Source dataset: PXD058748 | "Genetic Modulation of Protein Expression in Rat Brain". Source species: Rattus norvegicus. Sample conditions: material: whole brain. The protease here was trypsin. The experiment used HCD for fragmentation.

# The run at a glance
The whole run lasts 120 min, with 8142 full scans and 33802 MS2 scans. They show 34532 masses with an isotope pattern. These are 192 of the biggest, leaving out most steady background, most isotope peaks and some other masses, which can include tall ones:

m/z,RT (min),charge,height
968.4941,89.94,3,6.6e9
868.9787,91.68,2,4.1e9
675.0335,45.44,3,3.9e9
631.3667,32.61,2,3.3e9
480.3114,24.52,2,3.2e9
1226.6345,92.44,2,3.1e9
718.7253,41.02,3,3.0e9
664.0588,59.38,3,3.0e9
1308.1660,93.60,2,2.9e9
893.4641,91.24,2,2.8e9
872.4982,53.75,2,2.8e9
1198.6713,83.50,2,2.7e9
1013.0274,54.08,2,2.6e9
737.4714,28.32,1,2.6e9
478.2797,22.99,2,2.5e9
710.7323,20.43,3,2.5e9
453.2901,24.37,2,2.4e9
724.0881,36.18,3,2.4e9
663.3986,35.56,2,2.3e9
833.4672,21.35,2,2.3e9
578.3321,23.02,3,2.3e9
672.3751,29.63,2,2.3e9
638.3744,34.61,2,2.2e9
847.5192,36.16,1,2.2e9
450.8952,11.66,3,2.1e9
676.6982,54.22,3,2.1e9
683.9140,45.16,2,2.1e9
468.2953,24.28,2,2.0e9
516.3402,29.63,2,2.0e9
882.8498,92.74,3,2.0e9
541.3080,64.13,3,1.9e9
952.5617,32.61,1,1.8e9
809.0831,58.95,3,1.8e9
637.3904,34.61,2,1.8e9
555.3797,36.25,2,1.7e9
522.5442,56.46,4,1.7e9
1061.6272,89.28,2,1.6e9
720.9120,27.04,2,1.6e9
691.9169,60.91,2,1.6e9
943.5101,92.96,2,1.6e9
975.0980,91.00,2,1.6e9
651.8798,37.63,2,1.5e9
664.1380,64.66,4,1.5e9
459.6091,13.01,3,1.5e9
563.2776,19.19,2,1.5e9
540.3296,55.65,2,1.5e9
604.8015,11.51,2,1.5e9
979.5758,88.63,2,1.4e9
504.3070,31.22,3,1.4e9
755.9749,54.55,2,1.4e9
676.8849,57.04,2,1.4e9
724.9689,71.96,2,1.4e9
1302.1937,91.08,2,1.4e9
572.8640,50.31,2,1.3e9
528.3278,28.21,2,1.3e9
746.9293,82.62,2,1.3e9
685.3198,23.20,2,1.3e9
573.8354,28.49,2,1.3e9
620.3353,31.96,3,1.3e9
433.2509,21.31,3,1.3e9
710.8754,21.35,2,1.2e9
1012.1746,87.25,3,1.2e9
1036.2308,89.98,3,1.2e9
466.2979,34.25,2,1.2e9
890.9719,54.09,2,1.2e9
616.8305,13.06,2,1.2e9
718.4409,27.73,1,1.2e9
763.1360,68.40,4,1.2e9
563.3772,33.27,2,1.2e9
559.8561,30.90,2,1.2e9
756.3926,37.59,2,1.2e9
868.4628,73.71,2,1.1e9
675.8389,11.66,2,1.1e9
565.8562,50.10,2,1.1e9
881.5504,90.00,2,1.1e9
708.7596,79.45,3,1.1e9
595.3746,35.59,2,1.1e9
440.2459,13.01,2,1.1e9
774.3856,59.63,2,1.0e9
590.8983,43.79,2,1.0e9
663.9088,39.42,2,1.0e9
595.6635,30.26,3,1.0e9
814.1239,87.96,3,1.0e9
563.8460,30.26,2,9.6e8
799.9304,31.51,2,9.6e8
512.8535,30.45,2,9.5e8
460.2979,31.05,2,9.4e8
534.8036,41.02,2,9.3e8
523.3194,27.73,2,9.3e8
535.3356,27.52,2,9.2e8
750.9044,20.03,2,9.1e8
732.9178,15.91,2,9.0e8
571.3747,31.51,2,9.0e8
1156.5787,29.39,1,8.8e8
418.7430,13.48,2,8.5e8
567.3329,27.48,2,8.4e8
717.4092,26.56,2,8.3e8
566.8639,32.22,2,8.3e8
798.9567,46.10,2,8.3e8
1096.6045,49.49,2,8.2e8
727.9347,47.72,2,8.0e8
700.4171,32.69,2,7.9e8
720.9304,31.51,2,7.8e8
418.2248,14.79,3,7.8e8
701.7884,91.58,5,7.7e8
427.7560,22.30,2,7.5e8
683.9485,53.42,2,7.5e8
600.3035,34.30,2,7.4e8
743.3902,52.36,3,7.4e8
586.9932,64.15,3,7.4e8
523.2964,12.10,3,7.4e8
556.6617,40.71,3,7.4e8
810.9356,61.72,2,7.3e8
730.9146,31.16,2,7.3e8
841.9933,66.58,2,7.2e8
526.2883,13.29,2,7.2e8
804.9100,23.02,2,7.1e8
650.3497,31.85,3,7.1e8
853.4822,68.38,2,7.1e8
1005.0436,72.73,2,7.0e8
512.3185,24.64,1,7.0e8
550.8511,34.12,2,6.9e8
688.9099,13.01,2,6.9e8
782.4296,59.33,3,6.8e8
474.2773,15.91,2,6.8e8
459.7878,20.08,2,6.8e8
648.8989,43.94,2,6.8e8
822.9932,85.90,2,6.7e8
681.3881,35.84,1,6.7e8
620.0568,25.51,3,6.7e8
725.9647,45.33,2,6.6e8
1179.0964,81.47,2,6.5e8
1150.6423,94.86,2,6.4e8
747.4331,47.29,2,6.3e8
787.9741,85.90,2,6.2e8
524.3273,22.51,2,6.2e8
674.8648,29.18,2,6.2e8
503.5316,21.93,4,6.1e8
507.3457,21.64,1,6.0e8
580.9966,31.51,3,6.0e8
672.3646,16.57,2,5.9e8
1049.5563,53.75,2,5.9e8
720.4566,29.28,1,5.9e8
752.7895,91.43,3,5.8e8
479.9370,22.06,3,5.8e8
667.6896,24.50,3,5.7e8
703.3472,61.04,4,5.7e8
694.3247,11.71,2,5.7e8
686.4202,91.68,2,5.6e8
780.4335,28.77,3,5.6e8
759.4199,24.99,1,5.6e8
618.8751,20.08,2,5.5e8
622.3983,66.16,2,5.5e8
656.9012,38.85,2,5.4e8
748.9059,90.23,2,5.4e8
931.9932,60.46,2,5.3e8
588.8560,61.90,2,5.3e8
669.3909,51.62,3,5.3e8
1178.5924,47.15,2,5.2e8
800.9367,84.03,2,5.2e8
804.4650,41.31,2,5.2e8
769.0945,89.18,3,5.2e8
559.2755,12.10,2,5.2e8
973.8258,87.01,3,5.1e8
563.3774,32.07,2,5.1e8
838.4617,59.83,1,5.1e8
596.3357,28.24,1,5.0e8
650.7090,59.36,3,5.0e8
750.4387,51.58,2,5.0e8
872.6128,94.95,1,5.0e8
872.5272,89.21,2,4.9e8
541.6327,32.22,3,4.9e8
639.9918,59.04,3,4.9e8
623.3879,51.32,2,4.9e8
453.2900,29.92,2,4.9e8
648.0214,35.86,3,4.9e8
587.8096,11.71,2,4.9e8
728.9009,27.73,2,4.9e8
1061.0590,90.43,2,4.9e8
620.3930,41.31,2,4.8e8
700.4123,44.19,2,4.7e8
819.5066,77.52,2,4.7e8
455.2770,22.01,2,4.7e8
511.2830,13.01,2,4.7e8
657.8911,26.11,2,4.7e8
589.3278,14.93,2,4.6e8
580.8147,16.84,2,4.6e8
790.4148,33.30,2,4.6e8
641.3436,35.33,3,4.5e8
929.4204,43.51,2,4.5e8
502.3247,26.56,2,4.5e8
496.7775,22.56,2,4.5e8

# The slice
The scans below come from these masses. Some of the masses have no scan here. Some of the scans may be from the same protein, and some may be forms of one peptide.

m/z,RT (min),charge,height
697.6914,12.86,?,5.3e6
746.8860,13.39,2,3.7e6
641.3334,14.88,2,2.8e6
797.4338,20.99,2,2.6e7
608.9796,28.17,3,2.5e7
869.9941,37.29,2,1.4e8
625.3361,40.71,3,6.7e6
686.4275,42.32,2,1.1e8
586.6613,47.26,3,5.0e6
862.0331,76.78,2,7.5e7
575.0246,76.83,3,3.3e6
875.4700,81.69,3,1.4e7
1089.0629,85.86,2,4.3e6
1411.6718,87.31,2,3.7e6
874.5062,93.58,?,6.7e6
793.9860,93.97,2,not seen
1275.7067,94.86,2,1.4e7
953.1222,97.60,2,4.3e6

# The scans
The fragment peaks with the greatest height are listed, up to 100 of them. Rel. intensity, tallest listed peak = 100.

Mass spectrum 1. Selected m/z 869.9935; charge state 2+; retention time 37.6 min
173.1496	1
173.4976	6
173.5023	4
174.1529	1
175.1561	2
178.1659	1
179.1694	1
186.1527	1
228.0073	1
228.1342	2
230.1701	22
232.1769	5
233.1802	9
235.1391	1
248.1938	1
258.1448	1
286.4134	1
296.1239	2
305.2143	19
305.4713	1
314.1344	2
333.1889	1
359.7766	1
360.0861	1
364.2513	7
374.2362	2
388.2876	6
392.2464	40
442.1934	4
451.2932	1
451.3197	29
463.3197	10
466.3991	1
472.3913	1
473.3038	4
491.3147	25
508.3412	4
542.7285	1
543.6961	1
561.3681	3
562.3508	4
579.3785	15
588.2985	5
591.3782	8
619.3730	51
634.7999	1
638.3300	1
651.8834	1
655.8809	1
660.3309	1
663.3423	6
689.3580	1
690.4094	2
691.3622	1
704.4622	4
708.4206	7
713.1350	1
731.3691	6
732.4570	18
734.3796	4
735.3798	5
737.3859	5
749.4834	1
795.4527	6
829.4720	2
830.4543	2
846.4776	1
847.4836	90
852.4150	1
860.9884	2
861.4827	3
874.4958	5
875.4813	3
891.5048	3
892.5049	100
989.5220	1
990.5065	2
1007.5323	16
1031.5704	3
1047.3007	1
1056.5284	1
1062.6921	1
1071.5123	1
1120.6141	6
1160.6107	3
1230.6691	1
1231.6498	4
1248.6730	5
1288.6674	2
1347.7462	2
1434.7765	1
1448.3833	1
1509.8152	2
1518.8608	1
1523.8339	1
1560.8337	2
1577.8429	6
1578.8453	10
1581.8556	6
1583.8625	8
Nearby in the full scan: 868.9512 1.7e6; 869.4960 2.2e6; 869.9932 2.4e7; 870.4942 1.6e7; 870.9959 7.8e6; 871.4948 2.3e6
Peak assignments:
228.1342,VQ internal
296.1239,PSE-H2O internal
305.2143,tag ion
314.1344,PSE internal
364.2513,a1+
392.2464,b1+
442.1934,PSEQ internal
451.3197,y1+
463.3197,a2+
473.3038,b2-H2O+
491.3147,b2+
561.3681,y2-H2O+
562.3508,y2-NH3+
579.3785,y2+
591.3782,a3+
619.3730,b3+
690.4094,y3-H2O+
704.4622,a4+
708.4206,y3+
732.4570,b4+
795.4527,y4+
829.4720,b5-H2O+
830.4543,b5-NH3+
847.4836,b5+
860.9884,precursor-H2O++
861.4827,precursor-NH3++
874.4958,y5-H2O+
875.4813,y5-NH3+
892.5049,y5+
989.5220,y6-H2O+
990.5065,y6-NH3+
1007.5323,y6+
1031.5704,b7+
1120.6141,y7+
1160.6107,b8+
1230.6691,y8-H2O+
1231.6498,y8-NH3+
1248.6730,y8+
1288.6674,b9+
1347.7462,y9+
ID: (tmtpro)-SVQIDPSEQK(tmtpro)
Conf.: confident, 99%
Alternatives: -
Protein: Ankyrin repeat and sterile alpha motif domain-containing protein 1B (Anks1b, P0C6S7)

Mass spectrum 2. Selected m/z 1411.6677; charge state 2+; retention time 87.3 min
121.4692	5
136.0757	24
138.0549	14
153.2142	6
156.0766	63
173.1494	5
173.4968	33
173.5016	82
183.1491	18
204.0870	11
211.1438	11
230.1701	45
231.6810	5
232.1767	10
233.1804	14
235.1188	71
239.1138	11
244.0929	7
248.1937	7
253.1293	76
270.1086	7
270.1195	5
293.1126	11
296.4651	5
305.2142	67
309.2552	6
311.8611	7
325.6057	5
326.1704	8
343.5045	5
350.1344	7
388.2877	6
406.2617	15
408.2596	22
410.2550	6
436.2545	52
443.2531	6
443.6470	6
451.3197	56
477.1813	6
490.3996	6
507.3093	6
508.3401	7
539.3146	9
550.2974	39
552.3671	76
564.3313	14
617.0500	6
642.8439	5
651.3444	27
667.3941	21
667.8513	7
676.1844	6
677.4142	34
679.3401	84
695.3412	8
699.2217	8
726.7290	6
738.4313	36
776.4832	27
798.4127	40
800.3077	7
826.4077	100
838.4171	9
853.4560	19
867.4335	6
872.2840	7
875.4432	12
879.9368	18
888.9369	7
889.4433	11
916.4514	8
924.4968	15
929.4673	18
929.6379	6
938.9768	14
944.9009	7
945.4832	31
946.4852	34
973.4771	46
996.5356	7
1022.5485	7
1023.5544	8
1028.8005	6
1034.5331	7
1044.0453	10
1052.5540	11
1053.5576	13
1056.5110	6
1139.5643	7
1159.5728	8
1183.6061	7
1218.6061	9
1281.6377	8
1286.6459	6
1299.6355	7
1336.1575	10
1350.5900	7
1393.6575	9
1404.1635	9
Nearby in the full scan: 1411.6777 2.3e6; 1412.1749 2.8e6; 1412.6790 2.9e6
Peak assignments:
305.2142,tag ion
326.1704,PID internal
408.2596,a1+
436.2545,b1+
451.3197,y1+
550.2974,b2+
552.3671,y2+
651.3444,a3+
667.3941,y3+
679.3401,b3+
738.4313,y4+
798.4127,a4+
826.4077,b4+
853.4560,y5+
924.4968,y6+
945.4832,a5+
946.4852,a5+ M+1
973.4771,b5+
1052.5540,y8+
1053.5576,y8+ M+1
1183.6061,b7+
ID: (tmtpro)-MNEFFPIDDNNEGAADADTK(tmtpro)
Conf.: confident, 99%
Alternatives: -
Protein: Mono-ADP ribosylhydrolase 2 (Macrod2, A0A8I5ZYG2)

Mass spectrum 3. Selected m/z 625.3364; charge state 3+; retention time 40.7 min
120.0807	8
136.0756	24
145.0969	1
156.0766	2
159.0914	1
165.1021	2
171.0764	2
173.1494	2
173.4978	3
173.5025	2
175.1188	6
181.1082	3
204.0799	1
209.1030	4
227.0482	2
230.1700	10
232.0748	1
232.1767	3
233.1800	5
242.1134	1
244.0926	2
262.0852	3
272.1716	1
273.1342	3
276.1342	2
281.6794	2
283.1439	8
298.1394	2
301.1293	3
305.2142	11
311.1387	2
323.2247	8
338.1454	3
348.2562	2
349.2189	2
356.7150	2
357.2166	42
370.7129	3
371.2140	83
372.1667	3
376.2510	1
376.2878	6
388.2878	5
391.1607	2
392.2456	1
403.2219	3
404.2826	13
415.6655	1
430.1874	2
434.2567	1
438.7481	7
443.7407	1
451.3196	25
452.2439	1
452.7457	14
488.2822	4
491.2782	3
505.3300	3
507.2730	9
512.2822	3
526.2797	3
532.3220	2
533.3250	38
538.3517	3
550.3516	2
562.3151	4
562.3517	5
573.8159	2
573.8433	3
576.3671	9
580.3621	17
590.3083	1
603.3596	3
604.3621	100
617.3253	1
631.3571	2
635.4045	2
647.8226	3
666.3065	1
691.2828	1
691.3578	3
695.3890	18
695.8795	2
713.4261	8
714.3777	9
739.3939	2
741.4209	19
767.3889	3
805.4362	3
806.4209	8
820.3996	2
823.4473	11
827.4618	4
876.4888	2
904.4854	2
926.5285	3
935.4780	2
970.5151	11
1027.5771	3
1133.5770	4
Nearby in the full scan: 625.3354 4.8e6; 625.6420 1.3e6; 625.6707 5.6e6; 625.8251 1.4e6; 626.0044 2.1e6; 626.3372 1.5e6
Peak assignments:
120.0807,imm(F)
136.0756,imm(Y)
181.1082,AH-CO internal
209.1030,AH internal
244.0926,QD internal
273.1342,HY-CO internal
276.1342,FQ internal
281.6794,y2-H2O++
283.1439,YF-CO internal
301.1293,HY internal
305.2142,tag ion
311.1387,YF internal
338.1454,EAH internal
371.2140,b4++
372.1667,AHY internal
376.2878,a1+
391.1607,FQD internal
403.2219,y4-H2O++
404.2826,b1+
443.7407,b5-H2O++
451.3196,y1+
452.7457,b5++
505.3300,a2+
526.2797,b6++
533.3250,b2+
562.3517,y2-H2O+
576.3671,a3+
580.3621,y2+
590.3083,b7++
604.3621,b3+
647.8226,b8++
695.3890,y3+
713.4261,a4+
741.4209,b4+
805.4362,y4-H2O+
806.4209,y4-NH3+
823.4473,y4+
876.4888,a5+
904.4854,b5+
970.5151,y5+
1133.5770,y6+
ID: (tmtpro)-VEAHYFQDEK(tmtpro)
Conf.: confident, 99%
Alternatives: -
Protein: Secretion regulating guanine nucleotide exchange factor (Sergef, A0A8I6AL11)

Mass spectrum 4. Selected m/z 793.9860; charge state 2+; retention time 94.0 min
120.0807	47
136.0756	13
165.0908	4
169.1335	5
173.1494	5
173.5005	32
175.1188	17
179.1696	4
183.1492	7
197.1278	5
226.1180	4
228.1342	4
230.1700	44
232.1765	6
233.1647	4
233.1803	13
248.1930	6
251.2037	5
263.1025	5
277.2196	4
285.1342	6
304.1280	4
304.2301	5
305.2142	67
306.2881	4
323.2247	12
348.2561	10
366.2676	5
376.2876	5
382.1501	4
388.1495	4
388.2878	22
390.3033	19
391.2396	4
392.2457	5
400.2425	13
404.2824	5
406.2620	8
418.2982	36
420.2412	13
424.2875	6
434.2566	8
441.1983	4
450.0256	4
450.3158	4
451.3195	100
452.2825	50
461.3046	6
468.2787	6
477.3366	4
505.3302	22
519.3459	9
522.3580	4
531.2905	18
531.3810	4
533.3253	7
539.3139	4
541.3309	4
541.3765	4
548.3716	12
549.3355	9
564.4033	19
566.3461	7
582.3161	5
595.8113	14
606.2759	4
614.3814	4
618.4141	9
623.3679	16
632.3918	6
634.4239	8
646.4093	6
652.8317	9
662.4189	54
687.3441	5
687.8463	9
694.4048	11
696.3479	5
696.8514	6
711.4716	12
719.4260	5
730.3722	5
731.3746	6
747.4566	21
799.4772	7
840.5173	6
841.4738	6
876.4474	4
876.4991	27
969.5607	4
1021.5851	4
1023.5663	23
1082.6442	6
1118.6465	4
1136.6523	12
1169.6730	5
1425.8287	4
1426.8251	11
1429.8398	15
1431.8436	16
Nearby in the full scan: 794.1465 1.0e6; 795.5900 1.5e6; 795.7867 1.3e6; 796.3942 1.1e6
Peak assignments:
120.0807,imm(F)
305.2142,tag ion
390.3033,a1+
418.2982,b1+
451.3195,y1+
477.3366,a2+
505.3302,b2+
564.4033,y2+
618.4141,b3+
711.4716,y3+
747.4566,b4+
840.5173,y4+
876.4991,b5+
969.5607,y5+
1023.5663,b6+
1082.6442,y6+
1118.6465,b7-H2O+
1136.6523,b7+
1169.6730,y7+
ID: (tmtpro)-LSLEEFIK(tmtpro)
Conf.: confident, 99%
Alternatives: -
Protein: Hippocalcin-like protein 1 (Hpcal1, P62749)

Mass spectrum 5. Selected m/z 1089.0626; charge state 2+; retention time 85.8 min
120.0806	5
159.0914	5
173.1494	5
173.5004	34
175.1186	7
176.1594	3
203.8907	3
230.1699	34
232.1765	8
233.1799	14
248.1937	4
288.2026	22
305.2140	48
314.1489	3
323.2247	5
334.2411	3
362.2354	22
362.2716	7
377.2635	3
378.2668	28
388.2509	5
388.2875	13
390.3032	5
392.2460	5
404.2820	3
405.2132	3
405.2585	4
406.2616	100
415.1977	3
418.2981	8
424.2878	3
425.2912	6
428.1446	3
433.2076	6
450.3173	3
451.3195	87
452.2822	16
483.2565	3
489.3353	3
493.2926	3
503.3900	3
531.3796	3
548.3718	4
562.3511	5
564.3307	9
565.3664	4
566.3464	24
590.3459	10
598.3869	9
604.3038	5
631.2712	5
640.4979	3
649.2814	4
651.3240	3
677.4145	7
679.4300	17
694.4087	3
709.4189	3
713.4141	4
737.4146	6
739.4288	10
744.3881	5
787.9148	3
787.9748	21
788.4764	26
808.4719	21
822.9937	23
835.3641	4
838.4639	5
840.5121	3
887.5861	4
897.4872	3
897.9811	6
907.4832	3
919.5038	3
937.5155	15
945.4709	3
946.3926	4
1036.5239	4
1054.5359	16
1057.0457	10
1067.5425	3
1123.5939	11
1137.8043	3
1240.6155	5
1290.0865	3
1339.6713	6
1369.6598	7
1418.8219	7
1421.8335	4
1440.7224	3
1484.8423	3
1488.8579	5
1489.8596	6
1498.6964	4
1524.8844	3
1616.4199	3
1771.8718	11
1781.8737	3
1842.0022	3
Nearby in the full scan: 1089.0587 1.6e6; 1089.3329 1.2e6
Peak assignments:
120.0806,imm(F)
159.0914,imm(W)
305.2140,tag ion
378.2668,a1+
406.2616,b1+
433.2076,PSFT internal
451.3195,y1+
562.3511,a3+
566.3464,y2+
590.3459,b3+
649.2814,PSFTSE internal
679.4300,y3+
709.4189,a4+
737.4146,b4+
808.4719,y4+
838.4639,b5+
907.4832,b6-H2O+
919.5038,y5-H2O+
937.5155,y5+
1036.5239,b7-H2O+
1054.5359,b7+
1123.5939,y6+
1240.6155,b8+
1339.6713,y8+
1369.6598,b9+
1440.7224,y9+
1498.6964,b10+
1771.8718,y12+
ID: (tmtpro)-TPSFTSEWEEIDK(tmtpro)
Conf.: confident, 99%
Alternatives: -
Protein: Ankyrin repeat and sterile alpha motif domain-containing protein 1B (Anks1b, P0C6S7)

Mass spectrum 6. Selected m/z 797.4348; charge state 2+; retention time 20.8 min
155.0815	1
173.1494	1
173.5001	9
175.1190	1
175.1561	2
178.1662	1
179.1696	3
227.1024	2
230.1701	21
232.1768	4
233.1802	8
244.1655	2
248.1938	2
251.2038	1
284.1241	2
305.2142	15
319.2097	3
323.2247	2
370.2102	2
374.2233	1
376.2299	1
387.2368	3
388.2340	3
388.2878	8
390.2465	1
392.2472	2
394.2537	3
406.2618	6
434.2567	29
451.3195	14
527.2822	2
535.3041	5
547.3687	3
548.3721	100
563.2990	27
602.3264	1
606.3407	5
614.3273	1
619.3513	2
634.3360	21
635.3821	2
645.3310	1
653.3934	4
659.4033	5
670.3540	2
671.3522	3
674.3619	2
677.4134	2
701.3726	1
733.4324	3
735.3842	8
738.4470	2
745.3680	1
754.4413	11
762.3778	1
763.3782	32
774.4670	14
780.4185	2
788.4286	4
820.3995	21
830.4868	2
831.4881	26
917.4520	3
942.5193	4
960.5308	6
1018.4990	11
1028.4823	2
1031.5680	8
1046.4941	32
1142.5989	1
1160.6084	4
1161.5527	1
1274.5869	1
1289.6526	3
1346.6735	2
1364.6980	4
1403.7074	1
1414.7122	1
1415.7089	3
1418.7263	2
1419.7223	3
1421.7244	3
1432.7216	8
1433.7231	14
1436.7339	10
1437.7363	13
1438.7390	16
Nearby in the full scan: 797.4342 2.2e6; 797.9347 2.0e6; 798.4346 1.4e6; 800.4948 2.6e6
Peak assignments:
155.0815,GP internal
227.1024,PE internal
284.1241,EGP internal
305.2142,tag ion
406.2618,a1+
434.2567,b1+
451.3195,y1+
535.3041,a2+
548.3721,y2+
563.2990,b2+
606.3407,a3+
634.3360,b3+
659.4033,y3-H2O+
677.4134,y3+
735.3842,a4+
745.3680,b4-H2O+
763.3782,b4+
774.4670,y4+
788.4286,precursor-H2O++
820.3995,b5+
831.4881,y5+
917.4520,b6+
942.5193,y6-H2O+
960.5308,y6+
1018.4990,a7+
1028.4823,b7-H2O+
1031.5680,y7+
1046.4941,b7+
1142.5989,y8-H2O+
1160.6084,y8+
ID: (tmtpro)-EEAEGPEPK(tmtpro)
Conf.: confident, 99%
Alternatives: -
Protein: Mono-ADP ribosylhydrolase 2 (Macrod2, A0A8I5ZYG2)

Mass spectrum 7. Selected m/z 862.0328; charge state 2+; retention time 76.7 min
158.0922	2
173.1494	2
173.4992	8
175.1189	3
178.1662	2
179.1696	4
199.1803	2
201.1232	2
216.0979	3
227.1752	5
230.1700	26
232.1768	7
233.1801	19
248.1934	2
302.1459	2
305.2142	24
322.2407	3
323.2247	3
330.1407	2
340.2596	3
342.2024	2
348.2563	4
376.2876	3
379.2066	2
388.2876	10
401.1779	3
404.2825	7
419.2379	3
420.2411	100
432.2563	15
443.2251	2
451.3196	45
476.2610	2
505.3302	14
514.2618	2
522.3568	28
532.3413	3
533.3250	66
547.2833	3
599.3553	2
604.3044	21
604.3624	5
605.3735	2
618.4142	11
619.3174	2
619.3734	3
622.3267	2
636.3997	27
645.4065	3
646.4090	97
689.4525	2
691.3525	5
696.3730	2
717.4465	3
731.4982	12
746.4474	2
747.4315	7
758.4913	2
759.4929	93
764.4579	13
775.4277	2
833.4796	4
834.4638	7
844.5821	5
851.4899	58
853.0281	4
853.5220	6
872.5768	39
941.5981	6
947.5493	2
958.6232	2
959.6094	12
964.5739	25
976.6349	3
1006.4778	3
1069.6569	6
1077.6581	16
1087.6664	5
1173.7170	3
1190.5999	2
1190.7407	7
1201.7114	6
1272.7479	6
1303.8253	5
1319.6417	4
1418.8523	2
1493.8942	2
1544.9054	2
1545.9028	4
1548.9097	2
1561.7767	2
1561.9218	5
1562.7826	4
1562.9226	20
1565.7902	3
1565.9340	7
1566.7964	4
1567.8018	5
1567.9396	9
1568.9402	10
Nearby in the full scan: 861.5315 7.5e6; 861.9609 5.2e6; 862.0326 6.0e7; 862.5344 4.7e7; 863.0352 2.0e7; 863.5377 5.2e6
Peak assignments:
199.1803,IL-CO internal
201.1232,IS internal
216.0979,SQ internal
227.1752,IL internal
305.2142,tag ion
330.1407,SQN internal
340.2596,ILL internal
401.1779,SQNA internal
420.2411,b1+
443.2251,ISQN internal
451.3196,y1+
505.3302,a2+
522.3568,y2+
533.3250,b2+
618.4142,a3+
619.3734,y3-NH3+
636.3997,y3+
646.4090,b3+
731.4982,a4+
746.4474,y4-H2O+
747.4315,y4-NH3+
759.4929,b4+
764.4579,y4+
833.4796,y5-H2O+
834.4638,y5-NH3+
844.5821,a5+
851.4899,y5+
853.0281,precursor-H2O++
853.5220,precursor-NH3++
872.5768,b5+
941.5981,b6-H2O+
947.5493,y6-NH3+
959.6094,b6+
964.5739,y6+
1069.6569,b7-H2O+
1077.6581,y7+
1087.6664,b7+
1173.7170,y8-NH3+
1190.7407,y8+
1201.7114,b8+
1272.7479,b9+
1303.8253,y9+
ID: (tmtpro)-DILLISQNAK(tmtpro)
Conf.: confident, 99%
Alternatives: -
Protein: Ig gamma-2B chain C region (Igh-1a, P20761)

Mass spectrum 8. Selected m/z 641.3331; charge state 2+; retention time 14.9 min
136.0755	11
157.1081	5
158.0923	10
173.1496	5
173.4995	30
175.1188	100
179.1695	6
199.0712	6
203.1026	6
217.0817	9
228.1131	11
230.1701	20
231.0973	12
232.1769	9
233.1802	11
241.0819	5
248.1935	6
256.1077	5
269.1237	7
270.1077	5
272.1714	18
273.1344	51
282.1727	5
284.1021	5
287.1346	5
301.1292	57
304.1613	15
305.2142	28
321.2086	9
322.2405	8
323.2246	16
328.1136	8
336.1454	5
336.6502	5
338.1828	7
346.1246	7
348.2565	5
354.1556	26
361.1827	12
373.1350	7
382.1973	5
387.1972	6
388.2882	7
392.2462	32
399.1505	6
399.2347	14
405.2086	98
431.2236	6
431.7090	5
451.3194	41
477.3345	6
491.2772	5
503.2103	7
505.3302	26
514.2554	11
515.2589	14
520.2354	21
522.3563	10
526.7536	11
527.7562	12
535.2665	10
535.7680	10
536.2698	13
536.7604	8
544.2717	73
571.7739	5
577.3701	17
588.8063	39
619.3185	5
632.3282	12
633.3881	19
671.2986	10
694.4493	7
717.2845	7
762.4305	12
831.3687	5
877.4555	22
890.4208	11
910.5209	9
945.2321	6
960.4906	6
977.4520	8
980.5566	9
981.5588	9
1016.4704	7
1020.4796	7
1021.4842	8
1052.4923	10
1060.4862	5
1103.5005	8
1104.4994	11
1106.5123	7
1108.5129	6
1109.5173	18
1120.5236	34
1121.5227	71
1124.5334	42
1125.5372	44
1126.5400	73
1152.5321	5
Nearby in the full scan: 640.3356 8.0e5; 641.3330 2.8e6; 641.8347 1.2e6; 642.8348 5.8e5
Peak assignments:
157.1081,y1-H2O+
158.0923,y1-NH3+
175.1188,y1+
287.1346,y2-NH3+
304.1613,y2+
305.2142,tag ion
328.1136,EDT-H2O internal
346.1246,EDT internal
373.1350,QED internal
387.1972,y3-H2O+
392.2462,b1+
405.2086,y3+
477.3345,a2+
503.2103,y4-NH3+
505.3302,b2+
520.2354,y4+
632.3282,precursor-H2O++
633.3881,b3+
762.4305,b4+
877.4555,b5+
890.4208,y7+
960.4906,b6-H2O+
ID: (tmtpro)-SIQEDTER
Conf.: confident, 99%
Alternatives: -
Protein: EH domain binding protein 1 (Ehbp1, F1LVX2)

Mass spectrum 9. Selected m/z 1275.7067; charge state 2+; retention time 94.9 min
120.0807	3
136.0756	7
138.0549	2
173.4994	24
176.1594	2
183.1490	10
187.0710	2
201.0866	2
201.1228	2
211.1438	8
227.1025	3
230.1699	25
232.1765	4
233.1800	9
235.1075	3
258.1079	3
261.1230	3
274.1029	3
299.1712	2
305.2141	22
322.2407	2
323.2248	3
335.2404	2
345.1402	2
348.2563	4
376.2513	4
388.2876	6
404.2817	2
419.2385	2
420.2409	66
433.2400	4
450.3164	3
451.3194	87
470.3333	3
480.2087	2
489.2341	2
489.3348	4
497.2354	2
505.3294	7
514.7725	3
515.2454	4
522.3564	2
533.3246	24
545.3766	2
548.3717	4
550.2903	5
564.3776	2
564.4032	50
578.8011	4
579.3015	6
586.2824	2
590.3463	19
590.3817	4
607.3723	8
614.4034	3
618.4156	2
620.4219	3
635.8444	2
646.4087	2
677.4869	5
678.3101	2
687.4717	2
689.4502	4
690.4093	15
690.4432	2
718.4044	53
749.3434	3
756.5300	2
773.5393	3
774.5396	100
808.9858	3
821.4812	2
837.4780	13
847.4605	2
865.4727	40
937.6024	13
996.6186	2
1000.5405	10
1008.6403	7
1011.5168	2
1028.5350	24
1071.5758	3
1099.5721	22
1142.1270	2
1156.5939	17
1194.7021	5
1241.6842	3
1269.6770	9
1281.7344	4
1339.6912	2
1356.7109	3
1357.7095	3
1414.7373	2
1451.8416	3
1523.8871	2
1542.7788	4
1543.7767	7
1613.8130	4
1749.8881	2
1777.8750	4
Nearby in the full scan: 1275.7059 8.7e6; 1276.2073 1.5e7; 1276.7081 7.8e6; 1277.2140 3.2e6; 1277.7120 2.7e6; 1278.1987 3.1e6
Peak assignments:
120.0807,imm(F)
136.0756,imm(Y)
183.1490,PI-CO internal
187.0710,GE internal
201.0866,EA internal
201.1228,LS internal
211.1438,PI internal
235.1075,YA internal
258.1079,GEA internal
261.1230,YP internal
274.1029,SGE internal
299.1712,LGQ internal
305.2141,tag ion
345.1402,SGEA internal
420.2409,b1+
451.3194,y1+
505.3294,a2+
533.3246,b2+
564.4032,y2+
590.3463,b3+
677.4869,y3+
690.4093,a4+
718.4044,b4+
756.5300,y4-H2O+
774.5396,y4+
837.4780,a5+
847.4605,b5-H2O+
865.4727,b5+
937.6024,y5+
1000.5405,y16-H2O++
1008.6403,y6+
1011.5168,b6-NH3+
1028.5350,b6+
1071.5758,a7+
1099.5721,b7+
1156.5939,b8+
1194.7021,y8+
1241.6842,a9+
1269.6770,b9+
1281.7344,y9+
1339.6912,b10-NH3+
1356.7109,b10+
1357.7095,b10+ M+1
1451.8416,y11+
1542.7788,b12+
1613.8130,b13+
ID: (tmtpro)-DLGQFYAGLSGEAYPIIK(tmtpro)
Conf.: confident, 99%
Alternatives: -
Protein: RCG25289 (Epm2aip1, A6I3J2)

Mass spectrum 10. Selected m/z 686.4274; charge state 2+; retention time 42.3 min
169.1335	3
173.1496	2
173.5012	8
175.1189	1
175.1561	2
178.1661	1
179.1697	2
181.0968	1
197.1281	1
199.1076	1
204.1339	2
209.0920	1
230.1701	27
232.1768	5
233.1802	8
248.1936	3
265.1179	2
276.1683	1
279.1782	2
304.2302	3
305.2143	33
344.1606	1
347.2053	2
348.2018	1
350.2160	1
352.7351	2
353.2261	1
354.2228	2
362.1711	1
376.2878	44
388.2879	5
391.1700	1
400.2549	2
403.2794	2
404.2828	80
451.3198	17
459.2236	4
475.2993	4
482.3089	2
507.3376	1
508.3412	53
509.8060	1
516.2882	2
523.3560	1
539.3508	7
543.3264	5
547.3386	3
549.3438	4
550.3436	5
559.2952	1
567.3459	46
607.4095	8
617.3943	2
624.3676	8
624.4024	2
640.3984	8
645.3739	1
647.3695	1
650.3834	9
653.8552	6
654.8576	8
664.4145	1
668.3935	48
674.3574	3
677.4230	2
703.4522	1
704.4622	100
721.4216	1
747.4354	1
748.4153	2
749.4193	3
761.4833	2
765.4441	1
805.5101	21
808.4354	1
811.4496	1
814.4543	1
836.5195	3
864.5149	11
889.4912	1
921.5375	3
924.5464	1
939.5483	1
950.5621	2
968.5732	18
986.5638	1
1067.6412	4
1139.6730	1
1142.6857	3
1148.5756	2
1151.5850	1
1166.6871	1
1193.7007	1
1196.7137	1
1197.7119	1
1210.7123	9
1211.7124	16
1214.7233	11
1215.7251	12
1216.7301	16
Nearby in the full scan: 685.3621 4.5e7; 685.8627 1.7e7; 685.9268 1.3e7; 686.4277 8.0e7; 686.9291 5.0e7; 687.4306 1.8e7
Peak assignments:
169.1335,PV-CO internal
181.0968,TP-H2O internal
197.1281,PV internal
199.1076,TP internal
265.1179,YT internal
305.2143,tag ion
344.1606,YTP-H2O internal
352.7351,y4++
362.1711,YTP internal
376.2878,a1+
404.2828,b1+
451.3198,y1+
508.3412,y2+
539.3508,a2+
567.3459,b2+
607.4095,y3+
640.3984,a3+
650.3834,b3-H2O+
668.3935,b3+
677.4230,precursor-H2O++
704.4622,y4+
747.4354,b4-H2O+
765.4441,b4+
805.5101,y5+
836.5195,a5+
864.5149,b5+
921.5375,b6+
950.5621,y6-H2O+
968.5732,y6+
ID: (tmtpro)-VYTPVGK(tmtpro)
Conf.: confident, 99%
Alternatives: -
Protein: Aminopeptidase (Npepps, F1M9V7)

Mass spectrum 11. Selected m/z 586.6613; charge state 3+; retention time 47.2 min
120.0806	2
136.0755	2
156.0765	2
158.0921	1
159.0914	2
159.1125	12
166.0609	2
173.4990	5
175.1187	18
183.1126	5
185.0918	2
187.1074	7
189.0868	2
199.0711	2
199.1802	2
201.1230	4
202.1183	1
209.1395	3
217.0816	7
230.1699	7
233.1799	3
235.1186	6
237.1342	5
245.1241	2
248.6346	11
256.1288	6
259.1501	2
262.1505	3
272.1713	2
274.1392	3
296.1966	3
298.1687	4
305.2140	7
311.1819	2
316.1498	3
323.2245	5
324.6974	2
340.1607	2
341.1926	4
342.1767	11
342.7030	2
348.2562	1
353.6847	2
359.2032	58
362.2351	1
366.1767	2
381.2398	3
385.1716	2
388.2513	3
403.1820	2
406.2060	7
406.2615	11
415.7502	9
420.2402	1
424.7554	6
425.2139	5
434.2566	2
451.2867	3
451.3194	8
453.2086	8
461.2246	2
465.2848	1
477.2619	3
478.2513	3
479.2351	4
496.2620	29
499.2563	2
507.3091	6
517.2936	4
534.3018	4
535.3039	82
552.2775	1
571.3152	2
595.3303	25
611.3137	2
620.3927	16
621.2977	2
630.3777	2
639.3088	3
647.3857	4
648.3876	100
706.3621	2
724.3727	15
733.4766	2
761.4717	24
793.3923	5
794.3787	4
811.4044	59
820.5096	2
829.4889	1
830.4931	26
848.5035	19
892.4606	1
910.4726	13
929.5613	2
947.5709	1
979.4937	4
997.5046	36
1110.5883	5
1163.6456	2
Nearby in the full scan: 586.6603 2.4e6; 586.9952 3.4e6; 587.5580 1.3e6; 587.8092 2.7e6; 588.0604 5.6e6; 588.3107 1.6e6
Peak assignments:
158.0921,y1-NH3+
159.1125,SV-CO internal
175.1187,y1+
183.1126,IS-H2O internal
185.0918,PS internal
187.1074,SV internal
189.0868,SE-CO internal
199.0711,SE-H2O internal
201.1230,IS internal
209.1395,VH-CO internal
217.0816,SE internal
235.1186,HP internal
237.1342,VH internal
245.1241,y2-NH3+
248.6346,y4++
256.1288,SVS-H2O internal
262.1505,y2+
274.1392,SVS internal
298.1687,y5++
305.2140,tag ion
316.1498,VSE internal
341.1926,y3-H2O+
342.1767,y3-NH3+
353.6847,y6-H2O++
359.2032,y3+
366.1767,EVH internal
403.1820,SVSE internal
406.2060,y7++
406.2615,b1+
453.2086,SEVH internal
478.2513,y4-H2O+
479.2351,y4-NH3+
496.2620,y4+
499.2563,y9++
507.3091,a2+
517.2936,b2-H2O+
535.3039,b2+
595.3303,y5+
620.3927,a3+
630.3777,b3-H2O+
648.3876,b3+
706.3621,y6-H2O+
724.3727,y6+
733.4766,a4+
761.4717,b4+
793.3923,y7-H2O+
794.3787,y7-NH3+
811.4044,y7+
820.5096,a5+
830.4931,b5-H2O+
848.5035,b5+
892.4606,y8-H2O+
910.4726,y8+
929.5613,b6-H2O+
947.5709,b6+
979.4937,y9-H2O+
997.5046,y9+
1110.5883,y10+
1163.6456,b8+
ID: (tmtpro)-TELISVSEVHPSR
Conf.: confident, 99%
Alternatives: -
Protein: Signal transducer and activator of transcription 1 (Stat1, A0A0G2JX93)

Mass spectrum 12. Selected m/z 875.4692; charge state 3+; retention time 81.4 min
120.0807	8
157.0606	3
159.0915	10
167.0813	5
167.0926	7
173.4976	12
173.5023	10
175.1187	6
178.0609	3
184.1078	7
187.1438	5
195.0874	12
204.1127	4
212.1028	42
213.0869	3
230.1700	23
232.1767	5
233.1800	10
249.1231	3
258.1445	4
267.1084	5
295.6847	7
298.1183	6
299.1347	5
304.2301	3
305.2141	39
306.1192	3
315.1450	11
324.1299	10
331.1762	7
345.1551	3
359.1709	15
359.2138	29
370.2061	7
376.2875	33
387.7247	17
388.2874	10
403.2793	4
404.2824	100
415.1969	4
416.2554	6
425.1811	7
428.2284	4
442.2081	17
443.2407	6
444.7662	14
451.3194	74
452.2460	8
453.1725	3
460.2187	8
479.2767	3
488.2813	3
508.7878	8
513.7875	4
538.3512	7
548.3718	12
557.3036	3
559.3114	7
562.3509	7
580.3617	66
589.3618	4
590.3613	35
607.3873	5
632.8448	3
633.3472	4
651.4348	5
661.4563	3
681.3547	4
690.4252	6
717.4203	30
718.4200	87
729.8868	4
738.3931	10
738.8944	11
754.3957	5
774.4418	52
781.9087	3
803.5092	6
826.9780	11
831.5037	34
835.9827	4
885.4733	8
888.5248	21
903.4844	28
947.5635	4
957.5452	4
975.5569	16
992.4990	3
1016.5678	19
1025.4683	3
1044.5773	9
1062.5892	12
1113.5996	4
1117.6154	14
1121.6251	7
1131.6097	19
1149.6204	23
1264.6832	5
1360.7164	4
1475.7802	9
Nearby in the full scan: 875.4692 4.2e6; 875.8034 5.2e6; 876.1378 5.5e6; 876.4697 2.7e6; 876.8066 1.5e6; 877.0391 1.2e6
Peak assignments:
120.0807,imm(F)
159.0915,imm(W)
167.0926,GH-CO internal
184.1078,PN-CO internal
195.0874,GH internal
212.1028,PN internal
249.1231,FT internal
258.1445,LGS internal
267.1084,HE internal
299.1347,SPN internal
305.2141,tag ion
306.1192,EGH-H2O internal
315.1450,WQ internal
324.1299,EGH internal
359.1709,PNF internal
359.2138,y3++
376.2875,a1+
387.7247,y4++
404.2824,b1+
428.2284,WQL internal
443.2407,y5-H2O++
451.3194,y1+
452.2460,y5++
453.1725,EGHE internal
460.2187,PNFT internal
508.7878,y6++
559.3114,y7++
562.3509,y2-H2O+
580.3617,y2+
590.3613,b2+
632.8448,y8++
633.3472,y8++ M+1
681.3547,y9-NH3++
690.4252,a3+
717.4203,y3+
718.4200,b3+
729.8868,y10-NH3++
738.3931,y10++
738.8944,y10++ M+1
774.4418,y4+
781.9087,y11++
803.5092,a4+
831.5037,b4+
885.4733,y5-H2O+
888.5248,b5+
903.4844,y5+
947.5635,a6+
957.5452,b6-H2O+
975.5569,b6+
1016.5678,y6+
1044.5773,b7-H2O+
1062.5892,b7+
1117.6154,y7+
1121.6251,a8+
1131.6097,b8-H2O+
1149.6204,b8+
1264.6832,y8+
1360.7164,b10+
1475.7802,y10+
ID: (tmtpro)-VWQLGSSSPNFTLEGHEK(tmtpro)
Conf.: confident, 99%
Alternatives: -
Protein: Coatomer subunit beta' (Copb2, O35142)

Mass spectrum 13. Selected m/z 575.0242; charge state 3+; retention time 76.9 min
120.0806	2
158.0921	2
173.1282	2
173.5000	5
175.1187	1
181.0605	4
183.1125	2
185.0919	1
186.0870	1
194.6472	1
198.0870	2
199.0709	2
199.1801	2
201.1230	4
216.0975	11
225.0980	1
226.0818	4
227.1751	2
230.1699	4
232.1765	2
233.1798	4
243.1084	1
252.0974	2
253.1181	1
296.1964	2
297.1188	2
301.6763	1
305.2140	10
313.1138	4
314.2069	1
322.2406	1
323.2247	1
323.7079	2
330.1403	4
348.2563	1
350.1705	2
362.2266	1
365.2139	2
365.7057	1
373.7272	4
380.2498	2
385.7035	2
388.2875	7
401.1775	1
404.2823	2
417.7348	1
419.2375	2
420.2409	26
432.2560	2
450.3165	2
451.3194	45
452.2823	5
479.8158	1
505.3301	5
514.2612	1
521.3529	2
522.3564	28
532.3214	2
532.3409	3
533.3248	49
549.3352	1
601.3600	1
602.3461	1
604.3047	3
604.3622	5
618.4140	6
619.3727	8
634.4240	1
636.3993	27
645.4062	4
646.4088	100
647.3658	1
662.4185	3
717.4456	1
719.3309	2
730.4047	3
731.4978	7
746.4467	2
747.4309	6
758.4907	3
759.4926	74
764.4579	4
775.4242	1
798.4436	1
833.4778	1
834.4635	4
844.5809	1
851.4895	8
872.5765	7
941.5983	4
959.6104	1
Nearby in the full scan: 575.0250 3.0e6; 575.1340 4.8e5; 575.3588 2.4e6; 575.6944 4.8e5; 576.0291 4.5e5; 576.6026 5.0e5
The same neutral mass as scan 7, in a different charge state and at about the same time. Shared peaks include scan 7's b4+, b5+, b6+, y1+, y2+, y3+, y4+ and y5+.
Peak assignments:
158.0921,NA-CO internal
173.1282,IS-CO internal
183.1125,IS-H2O internal
186.0870,NA internal
198.0870,SQ-H2O internal
199.1801,IL-CO internal
201.1230,IS internal
216.0975,SQ internal
227.1751,IL internal
243.1084,QN internal
296.1964,LIS-H2O internal
305.2140,tag ion
314.2069,LIS internal
330.1403,SQN internal
401.1775,SQNA internal
417.7348,y5-NH3++
420.2409,b1+
451.3194,y1+
505.3301,a2+
522.3564,y2+
533.3248,b2+
618.4140,a3+
619.3727,y3-NH3+
636.3993,y3+
646.4088,b3+
731.4978,a4+
746.4467,y4-H2O+
747.4309,y4-NH3+
759.4926,b4+
764.4579,y4+
833.4778,y5-H2O+
834.4635,y5-NH3+
844.5809,a5+
851.4895,y5+
872.5765,b5+
941.5983,b6-H2O+
959.6104,b6+
ID: (tmtpro)-DILLISQNAK(tmtpro)
Conf.: confident, 99%
Alternatives: -
Protein: Ig gamma-2B chain C region (Igh-1a, P20761)

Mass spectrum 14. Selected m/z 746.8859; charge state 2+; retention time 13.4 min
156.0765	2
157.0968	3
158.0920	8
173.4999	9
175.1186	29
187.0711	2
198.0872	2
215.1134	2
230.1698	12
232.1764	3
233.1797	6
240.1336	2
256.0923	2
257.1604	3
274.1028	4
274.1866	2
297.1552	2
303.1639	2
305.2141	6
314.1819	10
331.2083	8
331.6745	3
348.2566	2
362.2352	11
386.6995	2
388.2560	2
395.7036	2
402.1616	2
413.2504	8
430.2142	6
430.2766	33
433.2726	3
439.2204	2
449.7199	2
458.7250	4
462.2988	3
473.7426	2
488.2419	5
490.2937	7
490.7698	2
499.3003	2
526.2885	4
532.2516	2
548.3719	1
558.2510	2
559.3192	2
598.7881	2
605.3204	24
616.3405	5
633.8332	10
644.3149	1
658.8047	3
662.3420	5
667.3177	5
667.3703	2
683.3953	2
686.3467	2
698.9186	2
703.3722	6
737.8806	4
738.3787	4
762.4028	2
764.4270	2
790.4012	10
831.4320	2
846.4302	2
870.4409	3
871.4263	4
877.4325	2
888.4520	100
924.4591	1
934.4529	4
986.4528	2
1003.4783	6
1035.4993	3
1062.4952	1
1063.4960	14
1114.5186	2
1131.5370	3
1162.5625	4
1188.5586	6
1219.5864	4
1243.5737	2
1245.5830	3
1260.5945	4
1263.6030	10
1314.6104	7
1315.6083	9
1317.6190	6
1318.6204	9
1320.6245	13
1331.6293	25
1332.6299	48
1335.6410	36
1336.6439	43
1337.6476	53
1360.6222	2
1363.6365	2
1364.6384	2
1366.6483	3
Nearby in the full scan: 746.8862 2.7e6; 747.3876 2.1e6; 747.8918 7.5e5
Peak assignments:
157.0968,VG internal
158.0920,y1-NH3+
175.1186,y1+
187.0711,GE internal
256.0923,SGE-H2O internal
257.1604,y2-NH3+
274.1028,SGE internal
274.1866,y2+
305.2141,tag ion
314.1819,y3-NH3+
331.2083,y3+
362.2352,b1+
402.1616,QSGE internal
413.2504,y4-NH3+
430.2766,y4+
462.2988,a2+
490.2937,b2+
559.3192,y5+
605.3204,b3+
616.3405,y6+
662.3420,b4+
686.3467,y7-NH3+
703.3722,y7+
737.8806,precursor-H2O++
738.3787,precursor-NH3++
762.4028,a5+
790.4012,b5+
831.4320,y8+
870.4409,y9-H2O+
871.4263,y9-NH3+
877.4325,b6+
888.4520,y9+
934.4529,b7+
986.4528,y10-NH3+
1003.4783,y10+
1035.4993,a8+
1063.4960,b8+
1114.5186,y11-NH3+
1131.5370,y11+
1162.5625,b9+
1219.5864,b10+
ID: (tmtpro)-GQDGQSGEVGVR
Conf.: confident, 99%
Alternatives: -
Protein: Lateral signaling target protein 2 homolog (Zfyve28, A0A8I5ZMR3)

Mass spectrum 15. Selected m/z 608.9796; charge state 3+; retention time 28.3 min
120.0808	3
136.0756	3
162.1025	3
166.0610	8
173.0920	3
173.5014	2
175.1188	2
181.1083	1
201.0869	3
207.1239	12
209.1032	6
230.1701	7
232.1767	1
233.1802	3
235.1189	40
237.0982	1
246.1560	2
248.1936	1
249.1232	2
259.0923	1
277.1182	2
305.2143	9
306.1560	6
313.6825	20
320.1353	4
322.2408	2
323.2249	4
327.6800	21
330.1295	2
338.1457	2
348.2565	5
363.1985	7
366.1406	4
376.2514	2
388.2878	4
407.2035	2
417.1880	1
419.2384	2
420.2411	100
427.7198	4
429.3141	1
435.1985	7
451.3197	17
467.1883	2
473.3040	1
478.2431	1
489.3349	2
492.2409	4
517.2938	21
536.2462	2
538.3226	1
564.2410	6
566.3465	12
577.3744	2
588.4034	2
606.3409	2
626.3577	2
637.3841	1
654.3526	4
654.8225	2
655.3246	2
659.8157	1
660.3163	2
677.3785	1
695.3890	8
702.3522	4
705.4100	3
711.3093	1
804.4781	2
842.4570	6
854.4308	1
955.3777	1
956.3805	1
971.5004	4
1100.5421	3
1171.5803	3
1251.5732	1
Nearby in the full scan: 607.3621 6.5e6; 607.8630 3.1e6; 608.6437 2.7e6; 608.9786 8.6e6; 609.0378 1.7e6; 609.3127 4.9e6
Peak assignments:
120.0808,imm(F)
173.0920,AE-CO internal
181.1083,HA-CO internal
201.0869,AE internal
207.1239,PH-CO internal
209.1032,HA internal
235.1189,PH internal
249.1232,EF-CO internal
259.0923,EE internal
277.1182,EF internal
305.2143,tag ion
306.1560,PHA internal
320.1353,HAE-H2O internal
327.6800,b3++
330.1295,AEE internal
338.1457,HAE internal
363.1985,b4++
420.2411,b1+
427.7198,b5++
435.1985,PHAE internal
451.3197,y1+
467.1883,HAEE internal
492.2409,b6++
517.2938,b2+
564.2410,PHAEE internal
566.3465,y2+
626.3577,a3+
654.3526,b3+
654.8225,y8++
655.3246,y8++ M+1
677.3785,y3-H2O+
695.3890,y3+
711.3093,PHAEEF internal
842.4570,y4+
854.4308,b5+
971.5004,y5+
1100.5421,y6+
1171.5803,y7+
ID: (tmtpro)-DPHAEEFEDK(tmtpro)
Conf.: confident, 99%
Alternatives: -
Protein: EH domain binding protein 1 (Ehbp1, F1LVX2)

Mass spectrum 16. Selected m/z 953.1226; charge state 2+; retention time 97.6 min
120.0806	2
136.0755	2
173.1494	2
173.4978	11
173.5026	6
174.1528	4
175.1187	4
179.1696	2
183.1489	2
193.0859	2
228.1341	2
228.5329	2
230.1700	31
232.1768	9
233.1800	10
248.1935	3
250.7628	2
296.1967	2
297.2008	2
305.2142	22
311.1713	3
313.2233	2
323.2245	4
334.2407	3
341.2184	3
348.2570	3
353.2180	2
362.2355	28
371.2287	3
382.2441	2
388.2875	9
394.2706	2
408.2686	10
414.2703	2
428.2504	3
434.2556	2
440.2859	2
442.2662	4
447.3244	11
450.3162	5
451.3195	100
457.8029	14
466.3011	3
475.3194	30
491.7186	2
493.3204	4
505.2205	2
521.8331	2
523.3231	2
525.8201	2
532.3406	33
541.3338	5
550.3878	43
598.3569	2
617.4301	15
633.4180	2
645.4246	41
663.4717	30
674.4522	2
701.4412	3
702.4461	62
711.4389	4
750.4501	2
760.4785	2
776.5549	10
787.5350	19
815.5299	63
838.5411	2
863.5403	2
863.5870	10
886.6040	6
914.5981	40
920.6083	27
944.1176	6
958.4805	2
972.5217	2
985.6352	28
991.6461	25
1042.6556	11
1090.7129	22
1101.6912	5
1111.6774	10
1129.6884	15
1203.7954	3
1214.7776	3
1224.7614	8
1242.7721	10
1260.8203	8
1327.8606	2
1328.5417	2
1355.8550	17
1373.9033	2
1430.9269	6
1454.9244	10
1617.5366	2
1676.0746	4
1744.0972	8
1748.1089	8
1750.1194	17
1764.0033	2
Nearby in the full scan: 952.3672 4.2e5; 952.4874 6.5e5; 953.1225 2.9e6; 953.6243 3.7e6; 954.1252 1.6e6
Peak assignments:
228.1341,GLG internal
305.2142,tag ion
334.2407,a1+
341.2184,LGLG internal
362.2355,b1+
371.2287,GSLL internal
447.3244,a2+
451.3195,y1+
475.3194,b2+
532.3406,b3+
550.3878,y2+
617.4301,a4+
645.4246,b4+
663.4717,y3+
674.4522,a5+
702.4461,b5+
776.5549,y4+
787.5350,a6+
815.5299,b6+
863.5870,y5+
886.6040,a7+
914.5981,b7+
920.6083,y6+
944.1176,precursor-H2O++
985.6352,b8+
991.6461,y7+
1042.6556,b9+
1090.7129,y8+
1101.6912,a10+
1111.6774,b10-H2O+
1129.6884,b10+
1203.7954,y9+
1214.7776,a11+
1224.7614,b11-H2O+
1242.7721,b11+
1260.8203,y10+
1327.8606,a12+
1355.8550,b12+
1373.9033,y11+
1430.9269,y12+
1454.9244,b13+
ID: (tmtpro)-GLGLGIVAGSLLVK(tmtpro)
Conf.: confident, 99%
Alternatives: -
Protein: Mannose-P-dolichol utilization defect 1 protein (Mpdu1, A6HFS6)

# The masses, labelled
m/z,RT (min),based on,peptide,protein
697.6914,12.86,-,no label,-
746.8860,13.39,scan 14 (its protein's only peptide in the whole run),(tmtpro)-GQDGQSGEVGVR,Zfyve28 (rests on one peptide)
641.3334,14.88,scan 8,(tmtpro)-SIQEDTER,Ehbp1
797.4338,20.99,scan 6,(tmtpro)-EEAEGPEPK(tmtpro),Macrod2
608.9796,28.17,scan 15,(tmtpro)-DPHAEEFEDK(tmtpro),Ehbp1
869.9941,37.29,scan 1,(tmtpro)-SVQIDPSEQK(tmtpro),Anks1b
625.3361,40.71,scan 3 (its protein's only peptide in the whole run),(tmtpro)-VEAHYFQDEK(tmtpro),Sergef (rests on one peptide)
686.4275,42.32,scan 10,(tmtpro)-VYTPVGK(tmtpro),Npepps
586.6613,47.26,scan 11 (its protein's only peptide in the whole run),(tmtpro)-TELISVSEVHPSR,Stat1 (rests on one peptide)
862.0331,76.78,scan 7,(tmtpro)-DILLISQNAK(tmtpro),Igh-1a
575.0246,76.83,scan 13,(tmtpro)-DILLISQNAK(tmtpro),Igh-1a
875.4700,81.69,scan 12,(tmtpro)-VWQLGSSSPNFTLEGHEK(tmtpro),Copb2
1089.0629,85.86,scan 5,(tmtpro)-TPSFTSEWEEIDK(tmtpro),Anks1b
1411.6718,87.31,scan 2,(tmtpro)-MNEFFPIDDNNEGAADADTK(tmtpro),Macrod2
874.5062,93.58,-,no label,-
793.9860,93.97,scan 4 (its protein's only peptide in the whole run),(tmtpro)-LSLEEFIK(tmtpro),Hpcal1 (rests on one peptide)
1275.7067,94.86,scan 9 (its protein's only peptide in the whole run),(tmtpro)-DLGQFYAGLSGEAYPIIK(tmtpro),Epm2aip1 (rests on one peptide)
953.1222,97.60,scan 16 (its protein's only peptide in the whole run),(tmtpro)-GLGLGIVAGSLLVK(tmtpro),Mpdu1 (rests on one peptide)

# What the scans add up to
- Scans 1 and 5: 2 peptides of Ankyrin repeat and sterile alpha motif domain-containing protein 1B (Anks1b, P0C6S7). These scans cover residues 773-785 and 1223-1232 of its 1260 residues.
- Scans 2 and 6: 2 peptides of Mono-ADP ribosylhydrolase 2 (Macrod2, A0A8I5ZYG2). These scans cover residues 236-264 of its 481 residues.
- Scans 8 and 15: 2 peptides of EH domain binding protein 1 (Ehbp1, F1LVX2). These scans cover residues 87-96 and 1034-1041 of its 1227 residues.